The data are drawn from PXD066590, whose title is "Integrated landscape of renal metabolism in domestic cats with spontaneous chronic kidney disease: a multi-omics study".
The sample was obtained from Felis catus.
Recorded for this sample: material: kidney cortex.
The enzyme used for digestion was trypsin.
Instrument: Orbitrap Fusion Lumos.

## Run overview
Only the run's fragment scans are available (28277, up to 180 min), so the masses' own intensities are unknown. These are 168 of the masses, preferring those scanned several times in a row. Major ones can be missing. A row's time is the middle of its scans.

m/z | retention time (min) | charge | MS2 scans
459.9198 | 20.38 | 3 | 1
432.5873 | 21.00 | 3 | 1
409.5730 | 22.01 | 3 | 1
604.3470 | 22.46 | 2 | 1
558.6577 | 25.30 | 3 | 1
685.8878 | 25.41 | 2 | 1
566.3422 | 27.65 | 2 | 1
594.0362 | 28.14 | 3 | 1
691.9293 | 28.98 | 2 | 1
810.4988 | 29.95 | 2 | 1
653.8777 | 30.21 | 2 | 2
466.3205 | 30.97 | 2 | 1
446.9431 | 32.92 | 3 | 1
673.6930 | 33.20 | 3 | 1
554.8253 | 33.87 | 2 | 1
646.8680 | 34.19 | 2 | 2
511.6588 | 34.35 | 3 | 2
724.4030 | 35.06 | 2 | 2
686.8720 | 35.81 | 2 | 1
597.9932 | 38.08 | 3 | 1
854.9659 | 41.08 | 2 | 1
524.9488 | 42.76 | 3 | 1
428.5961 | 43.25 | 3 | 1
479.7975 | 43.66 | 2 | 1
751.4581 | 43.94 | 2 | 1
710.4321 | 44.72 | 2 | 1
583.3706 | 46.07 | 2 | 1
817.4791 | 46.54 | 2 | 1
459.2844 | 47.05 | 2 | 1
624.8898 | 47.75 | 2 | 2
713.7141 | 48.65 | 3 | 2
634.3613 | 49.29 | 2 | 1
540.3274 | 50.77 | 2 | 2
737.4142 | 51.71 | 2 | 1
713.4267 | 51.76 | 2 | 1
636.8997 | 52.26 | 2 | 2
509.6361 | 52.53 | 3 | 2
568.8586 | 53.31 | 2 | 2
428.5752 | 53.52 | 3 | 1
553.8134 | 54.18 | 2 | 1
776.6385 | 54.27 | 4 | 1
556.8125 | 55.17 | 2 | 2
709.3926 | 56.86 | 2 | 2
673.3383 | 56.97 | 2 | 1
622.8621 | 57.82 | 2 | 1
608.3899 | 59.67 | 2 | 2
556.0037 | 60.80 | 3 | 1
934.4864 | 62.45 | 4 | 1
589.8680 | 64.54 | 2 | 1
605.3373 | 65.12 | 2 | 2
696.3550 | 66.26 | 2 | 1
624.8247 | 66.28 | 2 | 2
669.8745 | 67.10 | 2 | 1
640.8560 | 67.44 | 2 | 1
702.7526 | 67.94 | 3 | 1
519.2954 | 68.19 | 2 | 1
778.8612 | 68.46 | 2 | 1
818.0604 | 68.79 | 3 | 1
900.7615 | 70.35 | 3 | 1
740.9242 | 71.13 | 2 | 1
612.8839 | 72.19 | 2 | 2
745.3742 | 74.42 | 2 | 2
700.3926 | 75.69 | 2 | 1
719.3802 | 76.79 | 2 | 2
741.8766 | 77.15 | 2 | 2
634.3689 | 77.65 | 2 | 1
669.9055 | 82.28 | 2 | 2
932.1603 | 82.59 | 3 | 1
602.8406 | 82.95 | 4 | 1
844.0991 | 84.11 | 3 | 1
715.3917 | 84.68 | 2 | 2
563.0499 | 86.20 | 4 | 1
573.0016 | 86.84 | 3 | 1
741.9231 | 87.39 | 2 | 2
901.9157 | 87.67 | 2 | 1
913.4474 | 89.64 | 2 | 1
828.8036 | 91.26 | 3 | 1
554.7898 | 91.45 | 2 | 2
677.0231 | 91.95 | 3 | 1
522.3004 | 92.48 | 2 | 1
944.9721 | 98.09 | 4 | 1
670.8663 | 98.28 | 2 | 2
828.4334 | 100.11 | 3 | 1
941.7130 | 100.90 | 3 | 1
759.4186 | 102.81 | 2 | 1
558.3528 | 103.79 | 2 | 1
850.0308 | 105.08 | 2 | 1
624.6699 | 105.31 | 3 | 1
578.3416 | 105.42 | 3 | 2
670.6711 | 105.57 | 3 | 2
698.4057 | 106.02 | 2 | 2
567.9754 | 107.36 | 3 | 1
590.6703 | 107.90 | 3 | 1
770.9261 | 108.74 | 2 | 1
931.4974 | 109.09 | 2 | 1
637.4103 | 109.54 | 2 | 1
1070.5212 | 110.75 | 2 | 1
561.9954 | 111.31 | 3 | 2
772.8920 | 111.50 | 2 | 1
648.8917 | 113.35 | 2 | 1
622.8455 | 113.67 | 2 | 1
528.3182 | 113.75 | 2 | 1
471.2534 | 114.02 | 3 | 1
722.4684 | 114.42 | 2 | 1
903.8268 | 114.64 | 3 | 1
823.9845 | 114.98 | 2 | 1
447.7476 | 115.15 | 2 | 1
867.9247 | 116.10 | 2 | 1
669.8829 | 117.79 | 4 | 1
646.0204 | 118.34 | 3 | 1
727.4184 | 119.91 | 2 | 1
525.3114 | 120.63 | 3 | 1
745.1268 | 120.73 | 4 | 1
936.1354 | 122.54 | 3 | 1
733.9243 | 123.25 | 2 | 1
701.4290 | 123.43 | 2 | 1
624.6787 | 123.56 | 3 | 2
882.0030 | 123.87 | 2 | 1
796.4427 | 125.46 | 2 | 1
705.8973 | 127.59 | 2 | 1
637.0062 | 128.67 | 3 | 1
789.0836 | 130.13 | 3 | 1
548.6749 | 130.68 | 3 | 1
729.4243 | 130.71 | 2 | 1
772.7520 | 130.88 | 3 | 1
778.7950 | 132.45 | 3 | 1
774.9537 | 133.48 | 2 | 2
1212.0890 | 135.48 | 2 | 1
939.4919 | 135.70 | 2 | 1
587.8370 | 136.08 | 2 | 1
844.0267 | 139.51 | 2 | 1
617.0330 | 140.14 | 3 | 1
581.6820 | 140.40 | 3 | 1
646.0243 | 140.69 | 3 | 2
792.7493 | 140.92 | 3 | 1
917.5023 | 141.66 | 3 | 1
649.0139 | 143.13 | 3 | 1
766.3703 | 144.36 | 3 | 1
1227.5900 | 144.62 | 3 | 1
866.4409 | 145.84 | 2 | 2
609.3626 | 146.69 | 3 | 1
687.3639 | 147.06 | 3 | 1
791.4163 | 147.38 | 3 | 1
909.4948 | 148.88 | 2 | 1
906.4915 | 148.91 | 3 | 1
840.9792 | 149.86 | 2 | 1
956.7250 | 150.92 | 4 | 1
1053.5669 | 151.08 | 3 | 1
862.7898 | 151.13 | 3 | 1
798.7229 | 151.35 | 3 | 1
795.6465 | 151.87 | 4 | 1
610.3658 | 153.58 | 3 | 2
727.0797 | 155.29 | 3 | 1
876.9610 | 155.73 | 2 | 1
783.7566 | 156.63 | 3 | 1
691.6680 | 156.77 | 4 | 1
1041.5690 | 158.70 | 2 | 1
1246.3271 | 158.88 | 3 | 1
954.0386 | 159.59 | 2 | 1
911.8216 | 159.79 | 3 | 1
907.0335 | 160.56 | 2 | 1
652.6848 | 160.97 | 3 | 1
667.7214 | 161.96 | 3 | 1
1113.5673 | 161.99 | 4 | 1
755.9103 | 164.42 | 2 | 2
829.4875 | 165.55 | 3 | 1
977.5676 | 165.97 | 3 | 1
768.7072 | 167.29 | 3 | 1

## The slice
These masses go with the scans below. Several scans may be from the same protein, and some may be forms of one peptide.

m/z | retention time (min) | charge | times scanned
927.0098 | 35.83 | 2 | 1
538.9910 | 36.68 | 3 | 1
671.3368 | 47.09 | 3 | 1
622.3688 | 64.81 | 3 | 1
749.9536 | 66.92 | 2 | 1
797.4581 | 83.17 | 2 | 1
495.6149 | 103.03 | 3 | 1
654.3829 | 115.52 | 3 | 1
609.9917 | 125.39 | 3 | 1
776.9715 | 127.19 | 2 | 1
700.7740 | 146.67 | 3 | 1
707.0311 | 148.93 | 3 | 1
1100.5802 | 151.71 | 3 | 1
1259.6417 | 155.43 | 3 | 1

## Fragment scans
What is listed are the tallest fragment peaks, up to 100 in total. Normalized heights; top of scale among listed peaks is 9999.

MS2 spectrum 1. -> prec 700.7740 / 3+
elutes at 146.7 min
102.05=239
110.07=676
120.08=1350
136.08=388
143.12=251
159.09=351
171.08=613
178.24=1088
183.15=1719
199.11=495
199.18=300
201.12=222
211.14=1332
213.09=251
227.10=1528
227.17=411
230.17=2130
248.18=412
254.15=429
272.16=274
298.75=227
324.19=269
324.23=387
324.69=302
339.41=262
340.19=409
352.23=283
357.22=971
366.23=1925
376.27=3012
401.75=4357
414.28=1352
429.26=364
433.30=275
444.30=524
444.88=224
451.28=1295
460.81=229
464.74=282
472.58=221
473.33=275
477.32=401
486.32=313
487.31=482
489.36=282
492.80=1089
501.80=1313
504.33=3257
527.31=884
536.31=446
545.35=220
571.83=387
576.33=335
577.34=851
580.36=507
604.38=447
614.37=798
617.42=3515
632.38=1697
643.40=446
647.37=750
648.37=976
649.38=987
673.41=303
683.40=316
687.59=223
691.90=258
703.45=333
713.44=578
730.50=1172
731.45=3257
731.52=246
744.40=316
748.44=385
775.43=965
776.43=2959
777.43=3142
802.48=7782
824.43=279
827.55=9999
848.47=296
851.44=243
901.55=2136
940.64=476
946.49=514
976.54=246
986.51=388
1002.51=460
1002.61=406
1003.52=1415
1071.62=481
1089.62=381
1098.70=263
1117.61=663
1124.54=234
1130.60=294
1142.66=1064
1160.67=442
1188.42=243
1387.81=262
Best hit: [+229.1629]-TITSVAVTSALPIIQK[+229.1629] - confident
From: Perilipin (PLIN2, A0ABI7YFU1)
What each peak is:
y1 +K[+229.1629]	376.27
y2 +Q	504.33
y3 +I	617.42
y4 +I	730.50
y5 +P	827.55
y5²⁺	414.28
y6 +L	940.64
y8 +SA	1098.70
b2 +[+229.1629]-TI	444.30
b3 +T	545.35
b4 +S	632.38
b5 +V	731.45
b6 +A	802.48
b7 +V	901.55
b9 +TS	1089.62
b10 +A	1160.67
y2-H2O	486.32
y2-NH3	487.31
b4-H2O	614.37
b5-H2O	713.44
b9-H2O	1071.62
b10-H2O	1142.66
a4	604.38
a5	703.45
int(LP-CO)	183.15
int(II-CO)	199.18
int(VT)	201.12
int(LP)	211.14
int(II)	227.17
int(AVT-H2O)	254.15
int(AVT)	272.16
int(LPI)	324.23
whole tag	230.17

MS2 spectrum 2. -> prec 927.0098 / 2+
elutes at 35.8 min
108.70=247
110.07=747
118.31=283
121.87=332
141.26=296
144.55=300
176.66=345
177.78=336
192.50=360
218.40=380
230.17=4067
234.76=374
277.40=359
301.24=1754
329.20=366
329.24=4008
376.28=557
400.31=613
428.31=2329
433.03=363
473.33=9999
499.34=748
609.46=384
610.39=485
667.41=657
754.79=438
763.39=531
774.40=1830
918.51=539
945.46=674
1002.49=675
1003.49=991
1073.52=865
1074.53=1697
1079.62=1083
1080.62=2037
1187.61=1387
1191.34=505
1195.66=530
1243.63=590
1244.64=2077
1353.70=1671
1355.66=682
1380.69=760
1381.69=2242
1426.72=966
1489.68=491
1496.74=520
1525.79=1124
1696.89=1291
Best hit: [+229.1629]-VVAC[+57.0215]DGGGGALGHPK[+229.1629] - confident
From: NADH dehydrogenase [ubiquinone] iron-sulfur protein 6, mitochondrial (NDUFS6, A0ABI7VNU6)
What each peak is:
y1 +K[+229.1629]	376.28
y2 +P	473.33
y3 +H	610.39
y4 +G	667.41
y10	1079.62
b1 +[+229.1629]-V	329.24
b2 +V	428.31
b3 +A	499.34
b5 +C[+57.0215]D	774.40
b8 +GGG	945.46
b9 +G	1002.49
b10 +A	1073.52
b12 +LG	1243.63
b13 +H	1380.69
a1	301.24
a2	400.31
imm. H	110.07
whole tag	230.17

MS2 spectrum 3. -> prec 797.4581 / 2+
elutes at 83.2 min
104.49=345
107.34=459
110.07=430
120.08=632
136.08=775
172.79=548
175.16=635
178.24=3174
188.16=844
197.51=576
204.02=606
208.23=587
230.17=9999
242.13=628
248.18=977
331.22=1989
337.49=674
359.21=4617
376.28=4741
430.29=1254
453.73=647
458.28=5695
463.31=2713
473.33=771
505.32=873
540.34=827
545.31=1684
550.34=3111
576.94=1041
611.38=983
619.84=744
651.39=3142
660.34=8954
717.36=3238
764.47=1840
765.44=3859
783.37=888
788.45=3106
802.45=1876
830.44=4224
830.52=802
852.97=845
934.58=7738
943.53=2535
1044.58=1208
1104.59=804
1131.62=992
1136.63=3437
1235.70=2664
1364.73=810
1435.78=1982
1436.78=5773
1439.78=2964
Best hit: [+229.1629]-EVSDGLLTSSK[+229.1629] - confident
From: Perilipin (PLIN2, A0ABI7YFU1)
What each peak is:
y1 +K[+229.1629]	376.28
y2 +S	463.31
y3 +S	550.34
y4 +T	651.39
y5 +L	764.47
y7 +GL	934.58
y9 +SD	1136.63
y10 +V	1235.70
b1 +[+229.1629]-E	359.21
b2 +V	458.28
b3 +S	545.31
b4 +D	660.34
b5 +G	717.36
b6 +L	830.44
b7 +L	943.53
b8 +T	1044.58
b9 +S	1131.62
a1	331.22
a2	430.29
a6	802.45
parent-H2O²⁺	788.45
whole tag	230.17

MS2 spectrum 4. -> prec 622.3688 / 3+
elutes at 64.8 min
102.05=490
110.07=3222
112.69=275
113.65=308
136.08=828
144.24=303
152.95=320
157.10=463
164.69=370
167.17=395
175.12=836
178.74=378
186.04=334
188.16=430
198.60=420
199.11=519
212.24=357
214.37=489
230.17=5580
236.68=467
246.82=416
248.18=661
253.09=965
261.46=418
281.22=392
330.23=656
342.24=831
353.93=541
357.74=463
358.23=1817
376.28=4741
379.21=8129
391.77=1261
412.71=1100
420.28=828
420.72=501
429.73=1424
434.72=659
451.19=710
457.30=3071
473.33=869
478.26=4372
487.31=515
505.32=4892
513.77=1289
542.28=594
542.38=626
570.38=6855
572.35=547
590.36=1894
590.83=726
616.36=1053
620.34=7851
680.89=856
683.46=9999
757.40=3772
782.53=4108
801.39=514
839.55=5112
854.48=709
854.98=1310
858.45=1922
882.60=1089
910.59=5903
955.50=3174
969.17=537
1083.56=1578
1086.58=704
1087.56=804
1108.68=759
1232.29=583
Best hit: [+229.1629]-QVLLVGAPTHDEK[+229.1629] - confident
From: Phosphatidylinositol-glycan-specific phospholipase D (GPLD1, A0ABI7ZE68)
What each peak is:
y1 +K[+229.1629]	376.28
y2 +E	505.32
y3 +D	620.34
y4 +H	757.40
y4²⁺	379.21
y5 +T	858.45
y5²⁺	429.73
y6 +P	955.50
y6²⁺	478.26
y7²⁺ +A	513.77
y8 +G	1083.56
y8²⁺	542.28
b1 +[+229.1629]-Q	358.23
b2 +V	457.30
b3 +L	570.38
b4 +L	683.46
b5 +V	782.53
b6 +G	839.55
b7 +A	910.59
b9 +PT	1108.68
b11²⁺ +HD	680.89
y2-H2O	487.31
y5-H2O²⁺	420.72
a1	330.23
a3	542.38
a7	882.60
parent-H2O³⁺	616.36
int(VG)	157.10
int(PT)	199.11
int(HD)	253.09
int(PTHD)	451.19
imm. E	102.05
imm. H	110.07
whole tag	230.17

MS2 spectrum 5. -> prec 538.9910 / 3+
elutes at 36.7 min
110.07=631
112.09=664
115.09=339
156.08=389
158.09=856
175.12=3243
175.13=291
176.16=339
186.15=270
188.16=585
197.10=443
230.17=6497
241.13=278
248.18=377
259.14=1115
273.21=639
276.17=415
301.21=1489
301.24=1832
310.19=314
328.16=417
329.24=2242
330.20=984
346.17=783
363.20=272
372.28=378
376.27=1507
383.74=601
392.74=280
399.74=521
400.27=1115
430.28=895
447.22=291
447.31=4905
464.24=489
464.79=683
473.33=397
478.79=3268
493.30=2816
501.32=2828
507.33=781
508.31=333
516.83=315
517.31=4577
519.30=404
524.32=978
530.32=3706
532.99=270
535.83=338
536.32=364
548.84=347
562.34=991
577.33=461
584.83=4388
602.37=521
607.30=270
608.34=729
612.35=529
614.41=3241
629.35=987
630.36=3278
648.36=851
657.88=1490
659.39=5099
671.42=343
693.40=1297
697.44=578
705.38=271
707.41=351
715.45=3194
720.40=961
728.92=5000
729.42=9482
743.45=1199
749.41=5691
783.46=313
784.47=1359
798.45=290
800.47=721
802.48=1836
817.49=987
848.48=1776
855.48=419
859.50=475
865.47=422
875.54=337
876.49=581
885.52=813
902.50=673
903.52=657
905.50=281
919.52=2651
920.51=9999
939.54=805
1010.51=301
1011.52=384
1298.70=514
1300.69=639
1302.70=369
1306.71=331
Best hit: [+229.1629]-AVTELGRPDAK[+229.1629] - confident
From: MHC class II antigen beta chain (Feca-DRB, C6ZK80)
What each peak is:
y1 +K[+229.1629]	376.27
y2 +A	447.31
y3 +D	562.34
y4 +P	659.39
y4²⁺	330.20
y7²⁺ +LGR	493.30
y9²⁺ +TE	608.34
y10²⁺ +V	657.88
b1 +[+229.1629]-A	301.21
b2 +V	400.27
b3 +T	501.32
b4 +E	630.36
b5 +L	743.45
b6 +G	800.47
b7²⁺ +R	478.79
b9²⁺ +PD	584.83
y2-NH3	430.28
y5-NH3²⁺	399.74
y6-NH3	855.48
b4-H2O	612.35
b7-NH3	939.54
a1	273.21
a2	372.28
a3	473.33
a4	602.37
a5	715.45
parent-H2O³⁺	532.99
imm. R-NH3	112.09
whole tag	230.17

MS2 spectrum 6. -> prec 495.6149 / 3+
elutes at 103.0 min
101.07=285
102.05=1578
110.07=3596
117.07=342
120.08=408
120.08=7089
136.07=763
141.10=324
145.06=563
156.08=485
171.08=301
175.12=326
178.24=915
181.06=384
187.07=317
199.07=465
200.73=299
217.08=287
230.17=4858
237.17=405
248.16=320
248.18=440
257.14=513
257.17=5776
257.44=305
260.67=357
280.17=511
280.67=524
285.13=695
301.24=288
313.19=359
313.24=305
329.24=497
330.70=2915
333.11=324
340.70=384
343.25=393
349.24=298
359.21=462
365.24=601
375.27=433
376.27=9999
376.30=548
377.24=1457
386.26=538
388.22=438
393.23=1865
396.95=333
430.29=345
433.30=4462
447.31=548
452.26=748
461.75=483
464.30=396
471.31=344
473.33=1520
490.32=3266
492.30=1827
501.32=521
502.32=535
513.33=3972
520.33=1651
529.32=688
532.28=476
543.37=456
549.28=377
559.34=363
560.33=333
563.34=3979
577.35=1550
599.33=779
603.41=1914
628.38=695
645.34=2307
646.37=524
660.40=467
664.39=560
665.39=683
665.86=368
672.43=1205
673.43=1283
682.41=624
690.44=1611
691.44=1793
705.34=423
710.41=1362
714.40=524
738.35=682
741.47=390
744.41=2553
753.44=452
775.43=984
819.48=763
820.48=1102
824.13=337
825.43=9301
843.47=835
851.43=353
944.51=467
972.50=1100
Best hit: [+229.1629]-YVAFDFHK[+229.1629] - confident
From: Phosphatidylinositol-3-phosphatase SAC1 (SACM1L, A0ABI8ALI2)
What each peak is:
y1 +K[+229.1629]	376.27
y2 +H	513.33
y2²⁺	257.17
y3 +F	660.40
y3²⁺	330.70
y4 +D	775.43
y4²⁺	388.22
y5²⁺ +F	461.75
b1 +[+229.1629]-Y	393.23
b2 +V	492.30
b3 +A	563.34
b4 +F	710.41
b5 +D	825.43
b6 +F	972.50
a1	365.24
a2	464.30
a4	682.41
a6	944.51
int(FH-CO)	257.14
int(FH)	285.13
imm. H	110.07
imm. F	120.08
imm. Y	136.07
whole tag	230.17

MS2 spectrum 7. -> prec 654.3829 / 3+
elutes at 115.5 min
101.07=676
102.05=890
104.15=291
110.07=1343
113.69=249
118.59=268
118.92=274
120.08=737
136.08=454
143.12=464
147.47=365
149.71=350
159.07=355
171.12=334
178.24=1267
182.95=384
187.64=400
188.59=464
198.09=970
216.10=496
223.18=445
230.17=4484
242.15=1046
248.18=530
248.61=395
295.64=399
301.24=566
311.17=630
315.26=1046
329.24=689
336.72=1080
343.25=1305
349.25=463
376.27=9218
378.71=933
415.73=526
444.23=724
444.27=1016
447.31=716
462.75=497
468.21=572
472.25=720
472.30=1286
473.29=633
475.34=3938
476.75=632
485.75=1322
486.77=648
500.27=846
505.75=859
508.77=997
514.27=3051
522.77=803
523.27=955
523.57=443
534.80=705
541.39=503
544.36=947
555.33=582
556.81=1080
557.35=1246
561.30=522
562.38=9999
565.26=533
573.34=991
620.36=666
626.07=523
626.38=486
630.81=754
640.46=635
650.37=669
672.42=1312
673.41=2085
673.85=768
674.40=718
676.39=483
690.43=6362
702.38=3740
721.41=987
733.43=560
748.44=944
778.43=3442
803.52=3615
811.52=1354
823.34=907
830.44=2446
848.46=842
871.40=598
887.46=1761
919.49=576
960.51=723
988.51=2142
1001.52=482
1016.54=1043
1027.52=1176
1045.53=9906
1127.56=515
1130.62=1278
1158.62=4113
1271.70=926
Best hit: [+229.1629]-IETEQGTGILQSVK[+229.1629] - confident
From: DUF4097 domain-containing protein (FAM185A, A0ABI7Y056)
What each peak is:
y1 +K[+229.1629]	376.27
y2 +V	475.34
y3 +S	562.38
y4 +Q	690.43
y5 +L	803.52
b1 +[+229.1629]-I	343.25
b2 +E	472.30
b3 +T	573.34
b4 +E	702.38
b5 +Q	830.44
b6 +G	887.46
b7 +T	988.51
b8 +G	1045.53
b9 +I	1158.62
b10 +L	1271.70
y3-H2O	544.36
y4-H2O	672.42
y4-NH3	673.41
y4-H2O²⁺	336.72
y9-H2O²⁺	557.35
b3-H2O	555.33
b8-H2O	1027.52
a1	315.26
a7	960.51
a9	1130.62
int(GT)	159.07
int(QS-H2O)	198.09
int(QS)	216.10
int(LQ)	242.15
imm. Q	101.07
imm. E	102.05
whole tag	230.17

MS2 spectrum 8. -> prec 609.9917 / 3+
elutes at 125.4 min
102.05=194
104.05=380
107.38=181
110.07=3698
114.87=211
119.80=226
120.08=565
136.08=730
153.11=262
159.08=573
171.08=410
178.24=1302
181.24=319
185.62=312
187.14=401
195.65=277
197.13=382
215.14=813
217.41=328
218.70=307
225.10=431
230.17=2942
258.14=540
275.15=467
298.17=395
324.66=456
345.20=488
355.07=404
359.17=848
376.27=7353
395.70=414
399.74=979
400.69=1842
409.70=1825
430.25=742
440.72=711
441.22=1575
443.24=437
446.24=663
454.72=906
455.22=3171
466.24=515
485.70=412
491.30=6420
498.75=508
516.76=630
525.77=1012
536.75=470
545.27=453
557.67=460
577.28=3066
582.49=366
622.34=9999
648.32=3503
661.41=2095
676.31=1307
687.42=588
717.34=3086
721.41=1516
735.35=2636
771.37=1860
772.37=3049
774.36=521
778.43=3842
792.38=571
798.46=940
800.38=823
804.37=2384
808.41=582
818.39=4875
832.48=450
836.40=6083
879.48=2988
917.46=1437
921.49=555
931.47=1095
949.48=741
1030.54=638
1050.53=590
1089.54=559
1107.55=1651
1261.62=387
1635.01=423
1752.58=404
Best hit: [+229.1629]-DTMASTITGVMDK[+229.1629] - confident
From: Perilipin (PLIN2, A0ABI7YFU1)
What each peak is:
y1 +K[+229.1629]	376.27
y2 +D	491.30
y3 +M	622.34
y4 +V	721.41
y5 +G	778.43
y6 +T	879.48
b1 +[+229.1629]-D	345.20
b2 +T	446.24
b3 +M	577.28
b4 +A	648.32
b5 +S	735.35
b6 +T	836.40
b7 +I	949.48
b8 +T	1050.53
b9 +G	1107.55
b5-H2O	717.34
b6-H2O	818.39
b7-H2O	931.47
b9-H2O	1089.54
a6	808.41
a7	921.49
int(AS)	159.08
int(TI-CO)	187.14
int(TI-H2O)	197.13
int(TI)	215.14
int(TGV)	258.14
imm. M	104.05
whole tag	230.17
Further peaks fit a co-eluting peptide: [+229.1629]-AEMDQILHGLDK[+229.1629] (3+, m/z 610.01): b2 430.25, y4 661.41, b4 676.31, y5 798.46, b5 804.37, b6 917.46, b7 1030.54

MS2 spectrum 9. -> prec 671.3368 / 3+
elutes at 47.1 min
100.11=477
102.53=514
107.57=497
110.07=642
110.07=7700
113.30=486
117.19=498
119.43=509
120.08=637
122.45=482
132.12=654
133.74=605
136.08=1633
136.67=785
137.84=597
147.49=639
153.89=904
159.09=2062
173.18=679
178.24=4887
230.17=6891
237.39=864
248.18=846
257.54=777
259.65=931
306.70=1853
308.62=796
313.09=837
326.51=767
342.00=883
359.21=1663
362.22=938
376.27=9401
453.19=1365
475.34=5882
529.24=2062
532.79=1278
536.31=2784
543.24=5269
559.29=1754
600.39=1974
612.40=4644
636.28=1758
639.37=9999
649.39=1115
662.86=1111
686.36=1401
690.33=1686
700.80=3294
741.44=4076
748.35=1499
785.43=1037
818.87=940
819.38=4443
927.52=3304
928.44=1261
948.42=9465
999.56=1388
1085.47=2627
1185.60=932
Best hit: [+229.1629]-EAEMEEHWEHVK[+229.1629] - confident
From: Eukaryotic translation initiation factor 4 gamma 1 (EIF4G1, A0ABI7YJP0)
What each peak is:
y1 +K[+229.1629]	376.27
y2 +V	475.34
y3 +H	612.40
y3²⁺	306.70
y4 +E	741.44
y5 +W	927.52
y6²⁺ +H	532.79
b1 +[+229.1629]-E	359.21
b3 +AE	559.29
b4 +M	690.33
b5 +E	819.38
b6 +E	948.42
b7 +H	1085.47
b7²⁺	543.24
b8²⁺ +W	636.28
b9²⁺ +E	700.80
b11²⁺ +HV	818.87
y4-H2O²⁺	362.22
int(EHW)	453.19
imm. H	110.07
imm. W	159.09
whole tag	230.17

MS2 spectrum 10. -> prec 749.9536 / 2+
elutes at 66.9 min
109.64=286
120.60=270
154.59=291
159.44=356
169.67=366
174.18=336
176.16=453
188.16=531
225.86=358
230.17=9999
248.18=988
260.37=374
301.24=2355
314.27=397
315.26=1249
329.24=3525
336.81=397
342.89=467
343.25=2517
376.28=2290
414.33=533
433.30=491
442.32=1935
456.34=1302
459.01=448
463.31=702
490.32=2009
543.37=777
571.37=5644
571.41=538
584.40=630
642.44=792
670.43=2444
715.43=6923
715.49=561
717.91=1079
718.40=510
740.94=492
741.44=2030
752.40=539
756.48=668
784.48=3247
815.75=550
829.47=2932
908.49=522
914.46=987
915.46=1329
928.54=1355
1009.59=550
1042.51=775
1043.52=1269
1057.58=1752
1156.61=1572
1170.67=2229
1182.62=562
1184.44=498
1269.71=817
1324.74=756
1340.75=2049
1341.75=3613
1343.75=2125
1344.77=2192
Best hit: [+229.1629]-VLEVNPQNK[+229.1629] - confident
From: peptidylprolyl isomerase (FKBP5, A0ABI7ZQD1)
What each peak is:
y1 +K[+229.1629]	376.28
y2 +N	490.32
y4 +PQ	715.43
y5 +N	829.47
y6 +V	928.54
y7 +E	1057.58
y8 +L	1170.67
b1 +[+229.1629]-V	329.24
b2 +L	442.32
b3 +E	571.37
b4 +V	670.43
b5 +N	784.48
b7 +PQ	1009.59
a1	301.24
a2	414.33
a3	543.37
a4	642.44
a5	756.48
parent-H2O²⁺	740.94
parent-NH3²⁺	741.44
whole tag	230.17

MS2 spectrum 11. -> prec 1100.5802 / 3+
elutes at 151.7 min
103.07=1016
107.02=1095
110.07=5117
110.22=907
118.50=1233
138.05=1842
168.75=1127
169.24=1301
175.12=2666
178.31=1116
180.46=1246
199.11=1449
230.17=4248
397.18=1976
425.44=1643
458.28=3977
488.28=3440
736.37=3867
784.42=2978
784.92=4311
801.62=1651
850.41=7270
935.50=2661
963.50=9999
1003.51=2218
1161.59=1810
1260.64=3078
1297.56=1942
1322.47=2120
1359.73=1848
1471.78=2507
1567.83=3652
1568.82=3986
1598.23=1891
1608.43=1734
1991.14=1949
Best hit: [+229.1629]-LDYDNIPTVVFSHPPIGTVGLTEDEAIR selected as M+2 - fairly confident
From: Glutathione-disulfide reductase (A0ABI7YTM7)
What each peak is:
y1 +R	175.12
y4 +EAI	488.28
y9	1003.51
y12 +GTV	1260.64
y15 +PPI	1567.83
y15²⁺	784.42
b2 +[+229.1629]-LD	458.28
b4 +YD	736.37
b5 +N	850.41
b6 +I	963.50
b8 +PT	1161.59
b10 +VV	1359.73
a6	935.50
int(PT)	199.11
imm. H	110.07
whole tag	230.17
y15²⁺ M+1	784.92
y15 M+1	1568.82

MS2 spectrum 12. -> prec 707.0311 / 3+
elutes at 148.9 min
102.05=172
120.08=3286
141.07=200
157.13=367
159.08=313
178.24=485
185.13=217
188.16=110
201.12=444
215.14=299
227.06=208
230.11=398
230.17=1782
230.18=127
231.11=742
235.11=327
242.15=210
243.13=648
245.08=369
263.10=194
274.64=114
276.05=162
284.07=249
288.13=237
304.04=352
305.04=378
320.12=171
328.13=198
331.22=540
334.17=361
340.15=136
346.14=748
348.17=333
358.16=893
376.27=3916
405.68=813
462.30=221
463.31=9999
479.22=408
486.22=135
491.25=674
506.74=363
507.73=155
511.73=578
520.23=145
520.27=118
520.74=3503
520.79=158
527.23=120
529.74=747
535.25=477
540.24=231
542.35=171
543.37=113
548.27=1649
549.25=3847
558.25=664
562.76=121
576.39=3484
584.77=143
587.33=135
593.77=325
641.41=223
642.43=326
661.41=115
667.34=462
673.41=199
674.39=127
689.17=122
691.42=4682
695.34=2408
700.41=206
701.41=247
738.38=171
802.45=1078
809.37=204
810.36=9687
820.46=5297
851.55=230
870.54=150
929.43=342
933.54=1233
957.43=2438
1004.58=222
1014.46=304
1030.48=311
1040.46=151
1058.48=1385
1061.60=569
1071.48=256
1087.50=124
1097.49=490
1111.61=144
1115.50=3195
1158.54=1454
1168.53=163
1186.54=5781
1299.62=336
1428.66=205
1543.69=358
Best hit: [+229.1629]-TC[+57.0215]GFDFTGAIEDISK[+229.1629] - confident
From: Aspartate aminotransferase (GOT2, A0ABI7W0V2)
What each peak is:
y1 +K[+229.1629]	376.27
y2 +S	463.31
y3 +I	576.39
y4 +D	691.42
y5 +E	820.46
y6 +I	933.54
y7 +A	1004.58
y8 +G	1061.60
b1 +[+229.1629]-T	331.22
b2 +C[+57.0215]	491.25
b3 +G	548.27
b4 +F	695.34
b5 +D	810.36
b6 +F	957.43
b7 +T	1058.48
b8 +G	1115.50
b9 +A	1186.54
b10 +I	1299.62
b11 +E	1428.66
b12 +D	1543.69
y4-H2O	673.41
y4-NH3	674.39
y5-H2O	802.45
b7-H2O	1040.46
b8-H2O	1097.49
b9-H2O	1168.53
a3	520.27
a4	667.34
a6	929.43
a7	1030.48
a8	1087.50
a9	1158.54
int(TG-H2O)	141.07
int(AI-CO)	157.13
int(TG)	159.08
int(AI)	185.13
int(IS)	201.12
int(IE-CO)	215.14
int(ED-H2O)	227.06
int(TGA)	230.11
int(FD-CO)	235.11
int(GAI)	242.15
int(IE)	243.13
int(ED)	245.08
int(FD)	263.10
int(GFD)	320.12
int(IED-H2O)	340.15
int(IED)	358.16
imm. E	102.05
imm. F	120.08
whole tag	230.17

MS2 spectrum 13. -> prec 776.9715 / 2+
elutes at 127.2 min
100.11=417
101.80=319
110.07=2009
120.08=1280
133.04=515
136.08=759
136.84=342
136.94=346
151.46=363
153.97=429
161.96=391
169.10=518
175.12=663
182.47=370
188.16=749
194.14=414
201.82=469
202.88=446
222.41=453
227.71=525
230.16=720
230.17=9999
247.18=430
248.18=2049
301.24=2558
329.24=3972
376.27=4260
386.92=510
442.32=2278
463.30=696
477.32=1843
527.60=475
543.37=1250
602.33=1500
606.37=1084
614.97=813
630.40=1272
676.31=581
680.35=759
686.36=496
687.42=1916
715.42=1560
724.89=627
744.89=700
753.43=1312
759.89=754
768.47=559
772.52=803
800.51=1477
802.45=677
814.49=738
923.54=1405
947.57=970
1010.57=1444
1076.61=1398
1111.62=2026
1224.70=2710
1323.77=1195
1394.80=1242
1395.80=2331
Best hit: unidentified

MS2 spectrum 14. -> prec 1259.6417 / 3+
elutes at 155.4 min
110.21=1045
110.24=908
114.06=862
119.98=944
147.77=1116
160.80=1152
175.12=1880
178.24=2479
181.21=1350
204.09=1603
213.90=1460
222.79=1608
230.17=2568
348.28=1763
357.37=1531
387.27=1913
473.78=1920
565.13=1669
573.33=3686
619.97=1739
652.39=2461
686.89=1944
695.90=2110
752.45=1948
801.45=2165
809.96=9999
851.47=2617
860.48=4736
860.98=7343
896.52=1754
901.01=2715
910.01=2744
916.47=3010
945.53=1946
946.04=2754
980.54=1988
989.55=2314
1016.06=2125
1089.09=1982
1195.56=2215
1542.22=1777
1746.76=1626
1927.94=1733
Best hit: unknown

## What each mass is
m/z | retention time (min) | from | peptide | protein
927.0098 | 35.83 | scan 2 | [+229.1629]-VVAC[+57.0215]DGGGGALGHPK[+229.1629] | NDUFS6
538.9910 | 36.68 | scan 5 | [+229.1629]-AVTELGRPDAK[+229.1629] | Feca-DRB
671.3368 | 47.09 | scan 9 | [+229.1629]-EAEMEEHWEHVK[+229.1629] | EIF4G1
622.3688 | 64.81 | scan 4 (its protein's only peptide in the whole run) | [+229.1629]-QVLLVGAPTHDEK[+229.1629] | GPLD1 (rests on one peptide)
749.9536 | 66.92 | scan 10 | [+229.1629]-VLEVNPQNK[+229.1629] | FKBP5
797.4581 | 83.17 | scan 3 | [+229.1629]-EVSDGLLTSSK[+229.1629] | PLIN2
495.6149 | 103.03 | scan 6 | [+229.1629]-YVAFDFHK[+229.1629] | SACM1L
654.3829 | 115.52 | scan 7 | [+229.1629]-IETEQGTGILQSVK[+229.1629] | FAM185A
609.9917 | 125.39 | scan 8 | [+229.1629]-DTMASTITGVMDK[+229.1629] | PLIN2
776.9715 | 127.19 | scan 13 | no label | -
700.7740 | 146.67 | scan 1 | [+229.1629]-TITSVAVTSALPIIQK[+229.1629] | PLIN2
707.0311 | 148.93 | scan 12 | [+229.1629]-TC[+57.0215]GFDFTGAIEDISK[+229.1629] | GOT2
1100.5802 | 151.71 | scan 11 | [+229.1629]-LDYDNIPTVVFSHPPIGTVGLTEDEAIR selected as M+2 | Glutathione-disulfide reductase (A0ABI7YTM7)
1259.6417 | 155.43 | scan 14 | no label | -

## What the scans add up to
- Scans 1, 3 and 8: 3 peptides of Perilipin (PLIN2, A0ABI7YFU1). These scans cover residues 56-71, 128-140 and 365-375 of its 436 residues.